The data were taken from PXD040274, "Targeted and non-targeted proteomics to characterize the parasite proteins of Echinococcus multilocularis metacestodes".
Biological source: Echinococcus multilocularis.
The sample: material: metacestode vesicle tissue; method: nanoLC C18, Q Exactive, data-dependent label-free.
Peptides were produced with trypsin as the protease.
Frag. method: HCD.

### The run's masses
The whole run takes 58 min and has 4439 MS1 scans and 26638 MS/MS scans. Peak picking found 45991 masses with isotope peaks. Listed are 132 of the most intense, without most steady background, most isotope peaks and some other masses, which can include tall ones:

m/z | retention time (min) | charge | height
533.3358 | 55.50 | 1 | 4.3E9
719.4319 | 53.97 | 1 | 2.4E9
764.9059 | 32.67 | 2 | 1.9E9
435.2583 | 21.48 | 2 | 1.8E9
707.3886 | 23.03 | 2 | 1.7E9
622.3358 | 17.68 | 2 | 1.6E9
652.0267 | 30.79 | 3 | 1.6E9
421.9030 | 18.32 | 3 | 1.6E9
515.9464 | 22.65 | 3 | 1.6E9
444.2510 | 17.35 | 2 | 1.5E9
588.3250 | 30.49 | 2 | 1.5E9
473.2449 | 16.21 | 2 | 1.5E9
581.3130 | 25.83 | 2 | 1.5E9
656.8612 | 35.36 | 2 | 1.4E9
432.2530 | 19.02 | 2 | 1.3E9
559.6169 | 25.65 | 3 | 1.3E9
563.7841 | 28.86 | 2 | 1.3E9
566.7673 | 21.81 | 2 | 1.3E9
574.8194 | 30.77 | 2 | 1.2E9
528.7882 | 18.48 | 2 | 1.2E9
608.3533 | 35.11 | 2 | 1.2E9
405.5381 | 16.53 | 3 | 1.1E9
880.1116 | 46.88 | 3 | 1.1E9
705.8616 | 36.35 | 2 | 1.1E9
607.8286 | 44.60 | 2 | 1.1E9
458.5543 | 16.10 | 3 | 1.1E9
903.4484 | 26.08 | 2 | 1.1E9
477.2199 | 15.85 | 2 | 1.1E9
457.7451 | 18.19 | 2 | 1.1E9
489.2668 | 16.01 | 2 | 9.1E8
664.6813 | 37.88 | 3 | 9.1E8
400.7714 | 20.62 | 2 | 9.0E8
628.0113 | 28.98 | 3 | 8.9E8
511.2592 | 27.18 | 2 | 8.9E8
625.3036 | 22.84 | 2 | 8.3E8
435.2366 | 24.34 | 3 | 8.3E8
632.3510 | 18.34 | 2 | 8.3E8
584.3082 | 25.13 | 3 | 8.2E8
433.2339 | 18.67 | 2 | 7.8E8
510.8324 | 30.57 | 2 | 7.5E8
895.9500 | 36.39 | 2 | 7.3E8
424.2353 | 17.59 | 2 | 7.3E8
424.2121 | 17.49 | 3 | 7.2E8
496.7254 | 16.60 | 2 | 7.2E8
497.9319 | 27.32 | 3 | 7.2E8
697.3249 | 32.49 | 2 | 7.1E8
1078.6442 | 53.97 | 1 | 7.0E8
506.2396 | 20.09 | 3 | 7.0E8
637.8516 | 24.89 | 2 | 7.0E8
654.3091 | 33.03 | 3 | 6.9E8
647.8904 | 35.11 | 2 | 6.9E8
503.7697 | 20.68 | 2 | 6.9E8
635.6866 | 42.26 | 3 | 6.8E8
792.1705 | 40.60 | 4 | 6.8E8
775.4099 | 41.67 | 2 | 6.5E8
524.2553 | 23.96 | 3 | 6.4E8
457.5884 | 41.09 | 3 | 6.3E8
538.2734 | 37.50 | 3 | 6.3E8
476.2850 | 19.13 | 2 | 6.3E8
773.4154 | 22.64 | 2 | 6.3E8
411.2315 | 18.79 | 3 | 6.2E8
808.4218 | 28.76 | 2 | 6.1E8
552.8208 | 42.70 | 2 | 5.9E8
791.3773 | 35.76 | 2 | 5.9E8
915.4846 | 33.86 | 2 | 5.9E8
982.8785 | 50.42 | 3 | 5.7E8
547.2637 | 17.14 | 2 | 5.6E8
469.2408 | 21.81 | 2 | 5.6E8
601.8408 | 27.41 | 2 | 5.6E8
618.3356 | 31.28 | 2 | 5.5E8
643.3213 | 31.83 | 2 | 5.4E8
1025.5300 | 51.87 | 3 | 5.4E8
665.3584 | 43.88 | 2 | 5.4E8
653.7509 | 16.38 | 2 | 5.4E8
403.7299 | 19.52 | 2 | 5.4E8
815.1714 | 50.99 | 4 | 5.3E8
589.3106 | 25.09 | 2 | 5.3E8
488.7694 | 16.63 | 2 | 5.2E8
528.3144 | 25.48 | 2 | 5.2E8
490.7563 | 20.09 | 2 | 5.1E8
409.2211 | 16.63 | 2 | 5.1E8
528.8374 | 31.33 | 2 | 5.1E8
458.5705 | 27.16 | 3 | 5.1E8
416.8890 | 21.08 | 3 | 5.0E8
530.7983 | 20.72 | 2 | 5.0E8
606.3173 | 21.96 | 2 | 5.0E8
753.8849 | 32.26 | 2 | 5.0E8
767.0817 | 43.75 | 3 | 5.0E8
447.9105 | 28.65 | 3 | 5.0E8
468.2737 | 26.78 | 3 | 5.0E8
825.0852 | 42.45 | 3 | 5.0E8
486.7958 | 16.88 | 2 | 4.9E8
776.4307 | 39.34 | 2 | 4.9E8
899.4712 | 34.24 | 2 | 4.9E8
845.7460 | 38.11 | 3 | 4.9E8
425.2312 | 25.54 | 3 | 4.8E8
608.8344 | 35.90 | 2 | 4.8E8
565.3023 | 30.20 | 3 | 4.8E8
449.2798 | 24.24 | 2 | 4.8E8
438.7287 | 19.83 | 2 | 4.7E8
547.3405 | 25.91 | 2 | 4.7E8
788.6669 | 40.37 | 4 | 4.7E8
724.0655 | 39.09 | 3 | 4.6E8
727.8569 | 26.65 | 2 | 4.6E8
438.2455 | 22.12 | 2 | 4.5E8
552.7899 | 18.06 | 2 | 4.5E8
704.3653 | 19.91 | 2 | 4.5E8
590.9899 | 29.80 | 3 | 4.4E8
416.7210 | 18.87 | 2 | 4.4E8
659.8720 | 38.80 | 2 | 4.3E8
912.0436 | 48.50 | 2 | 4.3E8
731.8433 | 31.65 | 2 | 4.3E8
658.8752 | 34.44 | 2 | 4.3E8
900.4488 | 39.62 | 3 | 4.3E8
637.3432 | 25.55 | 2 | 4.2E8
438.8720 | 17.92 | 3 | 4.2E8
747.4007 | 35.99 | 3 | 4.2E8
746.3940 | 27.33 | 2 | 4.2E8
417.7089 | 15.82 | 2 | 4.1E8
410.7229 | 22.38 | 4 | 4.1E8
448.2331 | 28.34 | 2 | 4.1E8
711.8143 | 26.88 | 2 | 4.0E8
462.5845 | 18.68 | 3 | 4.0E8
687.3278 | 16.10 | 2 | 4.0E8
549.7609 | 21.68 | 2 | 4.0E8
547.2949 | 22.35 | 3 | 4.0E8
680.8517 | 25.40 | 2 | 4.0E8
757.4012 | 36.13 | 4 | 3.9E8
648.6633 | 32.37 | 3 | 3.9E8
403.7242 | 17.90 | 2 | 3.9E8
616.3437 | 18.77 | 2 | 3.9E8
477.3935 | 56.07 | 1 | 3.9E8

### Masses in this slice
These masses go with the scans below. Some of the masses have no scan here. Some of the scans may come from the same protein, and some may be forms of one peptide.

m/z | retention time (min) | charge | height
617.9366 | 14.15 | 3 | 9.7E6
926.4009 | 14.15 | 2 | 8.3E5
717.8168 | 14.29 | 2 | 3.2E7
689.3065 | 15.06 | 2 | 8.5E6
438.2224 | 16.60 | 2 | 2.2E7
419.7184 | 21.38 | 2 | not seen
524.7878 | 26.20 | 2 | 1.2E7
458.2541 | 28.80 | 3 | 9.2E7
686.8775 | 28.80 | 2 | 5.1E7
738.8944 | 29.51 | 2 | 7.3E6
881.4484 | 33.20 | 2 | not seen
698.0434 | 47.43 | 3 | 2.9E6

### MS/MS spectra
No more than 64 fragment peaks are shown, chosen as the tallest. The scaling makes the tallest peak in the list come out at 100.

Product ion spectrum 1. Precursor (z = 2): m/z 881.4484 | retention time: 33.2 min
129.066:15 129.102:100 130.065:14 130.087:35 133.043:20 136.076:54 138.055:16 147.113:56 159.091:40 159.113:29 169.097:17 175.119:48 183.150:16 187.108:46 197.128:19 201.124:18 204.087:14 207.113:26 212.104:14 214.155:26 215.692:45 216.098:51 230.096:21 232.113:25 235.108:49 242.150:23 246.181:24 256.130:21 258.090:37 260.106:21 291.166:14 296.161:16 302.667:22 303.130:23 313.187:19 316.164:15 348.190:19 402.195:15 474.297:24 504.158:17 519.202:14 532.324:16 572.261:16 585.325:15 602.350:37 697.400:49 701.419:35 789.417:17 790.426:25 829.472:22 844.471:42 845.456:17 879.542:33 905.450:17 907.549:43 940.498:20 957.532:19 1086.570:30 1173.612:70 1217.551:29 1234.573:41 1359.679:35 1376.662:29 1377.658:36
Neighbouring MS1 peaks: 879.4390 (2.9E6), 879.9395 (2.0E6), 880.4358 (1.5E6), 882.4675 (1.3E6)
Annotation: y1-H2O (129.102), y1-NH3 (130.087), y1 (147.113), Imm-W (159.091), a2 (159.113), b2-H2O (169.097), b2 (187.108), y2 (246.181), b3-H2O (256.130), int. SSQ (303.130), b4 (402.195), y4 (474.297), y5-NH3 (585.325), y5 (602.350), y6 (701.419), y7 (829.472), y8-NH3 (940.498), y8 (957.532), y9 (1086.570), y10 (1173.612), y11 (1359.679)
Top hit: VSSQWSEQQVQDLVK as its M+1 isotope (0.99)
From: TSP1 (EmuJ_000355800, B6VFH3)

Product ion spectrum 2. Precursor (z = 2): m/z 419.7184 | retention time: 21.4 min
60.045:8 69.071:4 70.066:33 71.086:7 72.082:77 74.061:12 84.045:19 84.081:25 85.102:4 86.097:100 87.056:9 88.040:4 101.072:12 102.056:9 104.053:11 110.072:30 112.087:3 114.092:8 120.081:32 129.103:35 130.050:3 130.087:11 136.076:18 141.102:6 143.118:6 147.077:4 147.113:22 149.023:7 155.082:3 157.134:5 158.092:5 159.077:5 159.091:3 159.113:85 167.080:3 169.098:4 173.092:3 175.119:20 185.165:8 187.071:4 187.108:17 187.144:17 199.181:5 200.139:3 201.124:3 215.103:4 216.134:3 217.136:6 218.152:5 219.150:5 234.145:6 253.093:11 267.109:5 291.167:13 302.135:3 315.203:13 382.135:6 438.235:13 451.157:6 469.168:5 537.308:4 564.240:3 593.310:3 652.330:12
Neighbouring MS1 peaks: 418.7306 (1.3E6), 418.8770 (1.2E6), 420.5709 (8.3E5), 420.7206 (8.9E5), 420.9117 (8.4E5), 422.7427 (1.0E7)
Annotation: a1 (60.045), Imm-V (72.082), Imm-K-NH3 (84.081), Imm-D (88.040), Imm-F (120.081), y1-H2O (129.103), y1-NH3 (130.087), y1 (147.113), a2 (159.113), b2-H2O (169.098), b2 (187.108), y2-H2O (216.134), y2 (234.145), y3 (291.167), b3 (302.135), y4 (438.235), y5 (537.308), y6 (652.330)
Top hit: SVDVFGSK (0.99)
From: Ribosome production factor 2 homolog (A0A068Y119)

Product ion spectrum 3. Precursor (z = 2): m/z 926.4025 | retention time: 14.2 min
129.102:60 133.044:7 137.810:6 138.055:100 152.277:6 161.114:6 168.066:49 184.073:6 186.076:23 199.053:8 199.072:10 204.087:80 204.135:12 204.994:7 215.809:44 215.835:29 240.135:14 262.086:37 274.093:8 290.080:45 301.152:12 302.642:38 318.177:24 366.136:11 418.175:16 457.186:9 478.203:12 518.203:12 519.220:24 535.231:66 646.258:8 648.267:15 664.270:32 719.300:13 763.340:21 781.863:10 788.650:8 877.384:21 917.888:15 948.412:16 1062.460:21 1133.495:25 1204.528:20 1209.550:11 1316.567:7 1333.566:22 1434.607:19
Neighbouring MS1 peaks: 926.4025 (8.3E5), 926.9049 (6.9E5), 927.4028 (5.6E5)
Annotation: y1-H2O (129.102), a1 (133.044), y2 (204.135), a2 (262.086), b2 (290.080), y3-NH3 (301.152), y3 (318.177), b3 (418.175), y4 (478.203), y5-NH3 (518.203), b4 (519.220), y5 (535.231), y6-H2O (646.258), b5 (648.267), y6 (664.270), b6 (719.300), y7 (763.340), y15(2+) (781.863), y8 (877.384), prec-NH3(2+) (917.888), y9 (948.412), y10 (1062.460), y11 (1133.495), y12 (1204.528), y13-NH3 (1316.567), y13 (1333.566), y14 (1434.607)
Top hit: C[Carbamidomethyl]EKTEAANANVEGC[Carbamidomethyl]NGK (0.99)
From: TSP1 (EmuJ_000355800, B6VFH3)

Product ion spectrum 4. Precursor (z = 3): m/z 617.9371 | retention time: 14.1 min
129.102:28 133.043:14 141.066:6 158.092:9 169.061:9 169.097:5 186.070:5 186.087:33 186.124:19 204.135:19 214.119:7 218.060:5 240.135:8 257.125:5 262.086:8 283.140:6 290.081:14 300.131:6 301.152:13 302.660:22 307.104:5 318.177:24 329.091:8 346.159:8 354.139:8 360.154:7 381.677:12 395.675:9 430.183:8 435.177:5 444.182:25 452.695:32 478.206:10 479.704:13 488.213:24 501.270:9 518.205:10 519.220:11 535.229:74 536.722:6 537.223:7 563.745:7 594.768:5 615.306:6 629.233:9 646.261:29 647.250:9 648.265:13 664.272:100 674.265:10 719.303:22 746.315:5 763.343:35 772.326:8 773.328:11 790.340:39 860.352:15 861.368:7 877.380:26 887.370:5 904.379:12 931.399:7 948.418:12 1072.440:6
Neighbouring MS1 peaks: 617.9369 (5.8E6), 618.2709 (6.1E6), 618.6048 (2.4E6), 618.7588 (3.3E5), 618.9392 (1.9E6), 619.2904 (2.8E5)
The same neutral mass as scan 3, at another charge and at about the same time. Recurring here: scan 3's y2, y3, y4, y5, y6, y7, y8 and y9.
Annotation: y1-H2O (129.102), a1 (133.043), int. AN-CO (158.092), int. AN (186.087), y2-H2O (186.124), y2 (204.135), int. NV (214.119), int. GC[Carbamidomethyl] (218.060), int. AAN (257.125), a2 (262.086), b2 (290.081), int. NAN (300.131), y3-NH3 (301.152), y3 (318.177), b6(2+) (360.154), b7(2+) (395.675), b8-NH3(2+) (444.182), b8(2+) (452.695), y4 (478.206), b9-NH3(2+) (479.704), b9(2+) (488.213), y5-NH3 (518.205), b4 (519.220), y5 (535.229), b10-NH3(2+) (536.722), b10-NH3(2+) M+1 (537.223), b11(2+) (594.768), y6-H2O (646.261), y6-NH3 (647.250), b5 (648.265), y6 (664.272), b6 (719.303), y7-NH3 (746.315), y7 (763.343), b7-H2O (772.326), b7 (790.340), y8-NH3 (860.352), y8 (877.380), b8 (904.379), y9-NH3 (931.399), y9 (948.418), b10-NH3 (1072.440)
Top hit: C[Carbamidomethyl]EKTEAANANVEGC[Carbamidomethyl]NGK (0.99)
From: TSP1 (EmuJ_000355800, B6VFH3)

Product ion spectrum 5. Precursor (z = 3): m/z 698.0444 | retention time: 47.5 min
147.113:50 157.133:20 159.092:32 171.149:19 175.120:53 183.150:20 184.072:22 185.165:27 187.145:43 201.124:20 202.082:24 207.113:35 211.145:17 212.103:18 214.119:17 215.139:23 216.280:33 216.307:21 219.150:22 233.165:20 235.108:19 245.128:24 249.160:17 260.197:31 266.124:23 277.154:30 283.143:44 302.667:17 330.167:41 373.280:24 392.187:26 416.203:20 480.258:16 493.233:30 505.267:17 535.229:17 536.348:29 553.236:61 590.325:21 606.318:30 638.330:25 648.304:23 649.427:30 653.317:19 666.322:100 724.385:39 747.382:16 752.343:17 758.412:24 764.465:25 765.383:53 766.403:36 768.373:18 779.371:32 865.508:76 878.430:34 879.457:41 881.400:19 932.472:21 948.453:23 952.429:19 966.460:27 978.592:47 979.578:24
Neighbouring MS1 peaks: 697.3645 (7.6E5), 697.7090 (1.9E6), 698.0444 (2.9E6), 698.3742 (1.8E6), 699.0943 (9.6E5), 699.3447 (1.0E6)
Annotation: y1 (147.113), y3(2+) (187.145), y2 (260.197), b3 (266.124), int. LTD (330.167), y3 (373.280), int. TDIY (493.233), int. DIYL (505.267), b6-H2O (535.229), y4 (536.348), b6 (553.236), a7 (638.330), b7-H2O (648.304), y5 (649.427), b7 (666.322), b8-H2O (747.382), y6 (764.465), b8 (765.383), y7 (865.508), b10-H2O (948.453), b10 (966.460), y8 (978.592)
Top hit: GAHTGEIVNSFLTDIYLLK as its M+1 isotope (0.99)
From: Ribosome production factor 2 homolog (A0A068Y119)

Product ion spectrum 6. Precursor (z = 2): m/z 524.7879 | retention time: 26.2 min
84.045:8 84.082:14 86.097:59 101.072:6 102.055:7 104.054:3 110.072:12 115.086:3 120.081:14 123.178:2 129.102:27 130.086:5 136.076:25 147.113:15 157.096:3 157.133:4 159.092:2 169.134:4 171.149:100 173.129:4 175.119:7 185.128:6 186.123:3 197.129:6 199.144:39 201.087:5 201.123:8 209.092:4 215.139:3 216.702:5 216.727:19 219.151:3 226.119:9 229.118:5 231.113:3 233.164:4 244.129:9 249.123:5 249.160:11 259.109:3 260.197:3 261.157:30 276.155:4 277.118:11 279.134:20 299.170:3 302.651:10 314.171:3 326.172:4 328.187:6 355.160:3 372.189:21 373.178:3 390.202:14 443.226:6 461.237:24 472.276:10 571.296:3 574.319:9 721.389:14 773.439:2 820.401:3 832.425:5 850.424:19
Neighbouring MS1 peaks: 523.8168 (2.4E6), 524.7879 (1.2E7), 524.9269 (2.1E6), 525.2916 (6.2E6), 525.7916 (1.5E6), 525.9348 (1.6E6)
Annotation: Imm-E-H2O (84.045), Imm-K-NH3 (84.082), Imm-L/I (86.097), Imm-E (102.055), Imm-F (120.081), y1-H2O (129.102), y1-NH3 (130.086), y1 (147.113), int. LA-CO (157.133), a2 (171.149), int. LA (185.128), b2 (199.144), int. AE (201.087), int. VE-CO (201.123), int. VE (229.118), y2-NH3 (244.129), int. EF-CO (249.123), int. EF-H2O (259.109), y2 (261.157), int. EF (277.118), int. LAE (314.171), b3 (328.187), y3-H2O (372.189), y3 (390.202), y4-H2O (443.226), y4 (461.237), y5 (574.319), y6 (721.389), y7-H2O (832.425), y7 (850.424)
Top hit: VVEFLAENK (0.99)
From: TSP1 (EmuJ_000355800, B6VFH3)

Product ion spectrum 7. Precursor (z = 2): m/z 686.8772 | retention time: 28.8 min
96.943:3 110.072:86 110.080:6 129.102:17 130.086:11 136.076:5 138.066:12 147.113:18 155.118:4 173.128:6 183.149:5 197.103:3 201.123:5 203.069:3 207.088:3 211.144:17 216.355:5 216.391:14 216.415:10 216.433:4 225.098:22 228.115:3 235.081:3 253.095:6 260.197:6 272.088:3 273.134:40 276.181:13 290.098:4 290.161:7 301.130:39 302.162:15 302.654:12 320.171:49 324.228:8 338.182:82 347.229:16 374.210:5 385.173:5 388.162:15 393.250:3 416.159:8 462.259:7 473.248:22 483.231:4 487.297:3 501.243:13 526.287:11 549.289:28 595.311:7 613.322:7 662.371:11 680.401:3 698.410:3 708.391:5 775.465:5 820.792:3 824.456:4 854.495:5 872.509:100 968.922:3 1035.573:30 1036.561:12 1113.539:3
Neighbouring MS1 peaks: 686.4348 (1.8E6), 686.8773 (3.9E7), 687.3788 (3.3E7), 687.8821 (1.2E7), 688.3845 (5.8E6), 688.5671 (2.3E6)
Annotation: Imm-H (110.072), y1-H2O (129.102), y1-NH3 (130.086), Imm-Y (136.076), y1 (147.113), a2 (173.128), int. PL-CO (183.149), int. SH-CO (197.103), b2 (201.123), int. SH-H2O (207.088), int. PL (211.144), int. SH (225.098), y2 (260.197), int. SDS-H2O (272.088), int. HY-CO (273.134), int. SDS (290.098), int. HY (301.130), b3-H2O (320.171), int. PLI (324.228), b3 (338.182), y3 (347.229), int. YPL (374.210), int. SHY (388.162), y4 (462.259), a4 (473.248), b4-H2O (483.231), b4 (501.243), int. PLISD (526.287), y5 (549.289), int. PLISDS (613.322), y6 (662.371), y7 (775.465), b7 (824.456), y8-H2O (854.495), y8 (872.509), y9 (1035.573)
Top hit: LSHYPLISDSLK (0.99)
From: Sj ts4 protein (EmuJ_000393000, A0A068XWY5)

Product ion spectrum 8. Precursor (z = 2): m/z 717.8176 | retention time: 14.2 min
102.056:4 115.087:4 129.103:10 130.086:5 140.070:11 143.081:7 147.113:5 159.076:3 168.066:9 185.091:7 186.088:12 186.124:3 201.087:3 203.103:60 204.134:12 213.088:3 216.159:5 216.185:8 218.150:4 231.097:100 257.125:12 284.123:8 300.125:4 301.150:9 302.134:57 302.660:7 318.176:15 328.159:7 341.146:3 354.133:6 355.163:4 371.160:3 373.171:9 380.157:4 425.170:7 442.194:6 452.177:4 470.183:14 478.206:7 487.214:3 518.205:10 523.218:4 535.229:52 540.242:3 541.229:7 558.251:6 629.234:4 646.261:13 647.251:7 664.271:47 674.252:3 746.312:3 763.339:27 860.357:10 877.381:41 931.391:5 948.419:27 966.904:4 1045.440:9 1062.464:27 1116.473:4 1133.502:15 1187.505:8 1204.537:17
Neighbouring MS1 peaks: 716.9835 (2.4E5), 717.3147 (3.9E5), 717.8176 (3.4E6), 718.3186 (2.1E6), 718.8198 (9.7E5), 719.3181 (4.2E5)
Compared with scan 4, this peptide measures about 417.17 Da lighter. The peaks in common include that scan's y2, y3, y4, y5, y6, y7, y8 and y9. Moved by the same mass: scan 4's b5 to 231.097 (b2 here), b6 to 302.134 (b3 here), b7 to 373.171 (b4 here), b8 to 487.214 (b5 here).
Annotation: Imm-E (102.056), int. AA-CO (115.087), y1-H2O (129.103), y1-NH3 (130.086), int. AA (143.081), y1 (147.113), int. AN (186.088), y2-H2O (186.124), int. EA (201.087), a2 (203.103), y2 (204.134), b2-H2O (213.088), b2 (231.097), int. AAN (257.125), b3-H2O (284.123), y3-NH3 (301.150), b3 (302.134), y3 (318.176), int. AANA (328.159), b4-H2O (355.163), b4 (373.171), b5-NH3 (470.183), y4 (478.206), b5 (487.214), y5-NH3 (518.205), y10-NH3(2+) (523.218), y5 (535.229), b6-H2O (540.242), b6-NH3 (541.229), b6 (558.251), y6-H2O (646.261), y6-NH3 (647.251), y6 (664.271), y7-NH3 (746.312), y7 (763.339), y8-NH3 (860.357), y8 (877.381), y9-NH3 (931.391), y9 (948.419), y10-NH3 (1045.440), y10 (1062.464), y11-NH3 (1116.473), y11 (1133.502), y12-NH3 (1187.505), y12 (1204.537)
Top hit: TEAANANVEGC[Carbamidomethyl]NGK (0.99)
From: TSP1 (EmuJ_000355800, B6VFH3)

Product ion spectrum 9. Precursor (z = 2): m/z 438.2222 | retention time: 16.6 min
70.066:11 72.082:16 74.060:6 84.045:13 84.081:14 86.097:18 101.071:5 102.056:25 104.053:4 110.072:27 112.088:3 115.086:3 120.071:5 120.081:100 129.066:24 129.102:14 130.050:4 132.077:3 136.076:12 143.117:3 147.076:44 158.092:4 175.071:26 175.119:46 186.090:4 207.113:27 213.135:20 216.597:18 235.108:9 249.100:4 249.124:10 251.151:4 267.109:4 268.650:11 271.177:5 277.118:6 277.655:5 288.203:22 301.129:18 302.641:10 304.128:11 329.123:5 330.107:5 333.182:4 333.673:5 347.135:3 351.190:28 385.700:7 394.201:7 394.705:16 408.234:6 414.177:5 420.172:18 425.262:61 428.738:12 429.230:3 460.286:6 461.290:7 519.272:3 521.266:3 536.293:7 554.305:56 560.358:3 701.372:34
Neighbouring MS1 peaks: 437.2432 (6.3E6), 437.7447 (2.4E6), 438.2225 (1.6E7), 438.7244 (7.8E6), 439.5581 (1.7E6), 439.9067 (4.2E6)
Annotation: Imm-E-H2O (84.045), Imm-L/I (86.097), Imm-E (102.056), Imm-H (110.072), Imm-R-NH3 (112.088), Imm-F (120.081), a2 (147.076), y1-NH3 (158.092), b2 (175.071), y1 (175.119), int. SF-CO (207.113), int. SF (235.108), int. EH-H2O (249.100), int. FE-CO (249.124), int. HL (251.151), int. EH (267.109), y4-H2O(2+) (268.650), y2-NH3 (271.177), int. FE (277.118), y4(2+) (277.655), y2 (288.203), b3-H2O (304.128), y5(2+) (351.190), y6-H2O(2+) (385.700), y6(2+) (394.705), y3-NH3 (408.234), int. FEH (414.177), y3 (425.262), y4-H2O (536.293), y4 (554.305), y5 (701.372)
Top hit: SSFEHLR (0.99)
From: TSP1 (EmuJ_000355800, B6VFH3)

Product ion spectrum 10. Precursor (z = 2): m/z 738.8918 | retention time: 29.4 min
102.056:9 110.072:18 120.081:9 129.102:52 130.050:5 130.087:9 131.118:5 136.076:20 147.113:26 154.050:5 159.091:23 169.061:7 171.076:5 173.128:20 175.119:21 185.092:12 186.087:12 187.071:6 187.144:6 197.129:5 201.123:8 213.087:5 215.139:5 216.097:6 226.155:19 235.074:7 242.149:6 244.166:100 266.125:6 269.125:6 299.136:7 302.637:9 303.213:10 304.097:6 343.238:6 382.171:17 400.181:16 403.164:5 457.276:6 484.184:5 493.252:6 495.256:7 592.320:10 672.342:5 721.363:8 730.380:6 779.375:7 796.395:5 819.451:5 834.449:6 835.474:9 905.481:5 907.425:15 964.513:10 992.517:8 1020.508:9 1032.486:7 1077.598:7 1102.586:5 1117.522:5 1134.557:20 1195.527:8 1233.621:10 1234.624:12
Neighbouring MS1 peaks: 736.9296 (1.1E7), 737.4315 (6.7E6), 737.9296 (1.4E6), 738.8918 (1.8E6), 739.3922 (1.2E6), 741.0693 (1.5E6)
Annotation: Imm-E (102.056), Imm-H (110.072), y1-H2O (129.102), y1-NH3 (130.087), y1 (147.113), b2 (185.092), int. AN (186.087), int. TL-CO (187.144), int. VP (197.129), int. TL (215.139), int. NT (216.097), y2-H2O (226.155), int. QI (242.149), y2 (244.166), int. HQ (266.125), b3 (299.136), y3 (343.238), b4-H2O (382.171), b4 (400.181), y4 (457.276), int. HQIN (493.252), b5-H2O (495.256), prec-NH3(2+) (730.380), b7 (779.375), y7 (835.474), b8 (907.425), y8 (964.513), a9 (992.517), b9 (1020.508), y9 (1077.598), b10-NH3 (1117.522), b10 (1134.557), b11 (1233.621), b11 M+1 (1234.624)
Top hit: [Acetyl]-AANTLEHQINVPK (0.99)
From: Ribosome production factor 2 homolog (A0A068Y119)

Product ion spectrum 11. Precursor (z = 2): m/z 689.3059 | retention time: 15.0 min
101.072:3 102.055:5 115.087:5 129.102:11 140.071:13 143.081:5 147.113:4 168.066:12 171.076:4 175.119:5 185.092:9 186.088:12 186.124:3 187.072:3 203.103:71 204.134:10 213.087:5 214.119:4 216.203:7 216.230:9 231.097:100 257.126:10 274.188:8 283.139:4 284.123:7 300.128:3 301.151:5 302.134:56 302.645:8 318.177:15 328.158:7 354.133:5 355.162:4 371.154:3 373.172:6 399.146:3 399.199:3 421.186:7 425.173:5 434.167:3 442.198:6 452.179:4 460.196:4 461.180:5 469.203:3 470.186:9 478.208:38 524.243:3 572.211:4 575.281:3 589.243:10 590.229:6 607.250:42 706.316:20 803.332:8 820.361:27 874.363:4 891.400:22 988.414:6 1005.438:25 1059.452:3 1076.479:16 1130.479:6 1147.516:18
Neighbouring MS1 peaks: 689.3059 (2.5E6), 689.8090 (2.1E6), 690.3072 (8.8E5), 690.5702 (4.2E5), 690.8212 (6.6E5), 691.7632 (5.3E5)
Relative to scan 8, the neutral mass is about 57.02 Da lighter. Shared peaks include scan 8's b2, b3, b4, y1, y2 and y3. Moved by the same mass: that scan's y4 to 421.186, y5 to 478.208, y6 to 607.250, y7 to 706.316, y8 to 820.361.
Annotation: Imm-E (102.055), int. AA-CO (115.087), y1-H2O (129.102), int. AA (143.081), y1 (147.113), int. AN (186.088), y2-H2O (186.124), int. EG (187.072), a2 (203.103), y2 (204.134), b2-H2O (213.087), int. NV (214.119), b2 (231.097), int. AAN (257.126), b3-H2O (284.123), int. NAN (300.128), y3-NH3 (301.151), b3 (302.134), y3 (318.177), b4-H2O (355.162), b4 (373.172), int. NANV (399.199), y4 (421.186), y5-NH3 (461.180), b5-H2O (469.203), b5-NH3 (470.186), y5 (478.208), y6-H2O (589.243), y6-NH3 (590.229), y6 (607.250), y7 (706.316), y8-NH3 (803.332), y8 (820.361), y9 (891.400), y10-NH3 (988.414), y10 (1005.438), y11-NH3 (1059.452), y11 (1076.479), y12-NH3 (1130.479), y12 (1147.516)
Top hit: TEAANANVEGCNGK (0.99)
From: TSP1 (EmuJ_000355800, B6VFH3)

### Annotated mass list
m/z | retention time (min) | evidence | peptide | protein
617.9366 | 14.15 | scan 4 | C[Carbamidomethyl]EKTEAANANVEGC[Carbamidomethyl]NGK | TSP1 (B6VFH3)
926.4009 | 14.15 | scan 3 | C[Carbamidomethyl]EKTEAANANVEGC[Carbamidomethyl]NGK | TSP1 (B6VFH3)
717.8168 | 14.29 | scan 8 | TEAANANVEGC[Carbamidomethyl]NGK | TSP1 (B6VFH3)
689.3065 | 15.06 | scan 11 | TEAANANVEGCNGK | TSP1 (B6VFH3)
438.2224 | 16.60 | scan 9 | SSFEHLR | TSP1 (B6VFH3)
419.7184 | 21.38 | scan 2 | SVDVFGSK | Ribosome production factor 2 homolog (A0A068Y119)
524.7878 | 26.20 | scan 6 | VVEFLAENK | TSP1 (B6VFH3)
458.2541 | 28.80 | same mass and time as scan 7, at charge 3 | LSHYPLISDSLK | Sj ts4 protein (A0A068XWY5)
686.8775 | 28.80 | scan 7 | LSHYPLISDSLK | Sj ts4 protein (A0A068XWY5)
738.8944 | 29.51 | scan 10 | [Acetyl]-AANTLEHQINVPK | Ribosome production factor 2 homolog (A0A068Y119)
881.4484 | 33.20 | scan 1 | VSSQWSEQQVQDLVK as its M+1 isotope | TSP1 (B6VFH3)
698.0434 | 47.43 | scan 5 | GAHTGEIVNSFLTDIYLLK as its M+1 isotope | Ribosome production factor 2 homolog (A0A068Y119)

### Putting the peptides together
- Scans 1, 3, 4, 6, 8, 9 and 11: 5 peptides of TSP1 (EmuJ_000355800, B6VFH3). These scans cover residues 47-61, 138-144 and 207-232 of its 263 residues.
- Scans 2, 5 and 10: 3 peptides of Ribosome production factor 2 homolog (A0A068Y119). These scans cover residues 2-14, 41-59 and 287-294 of its 360 residues.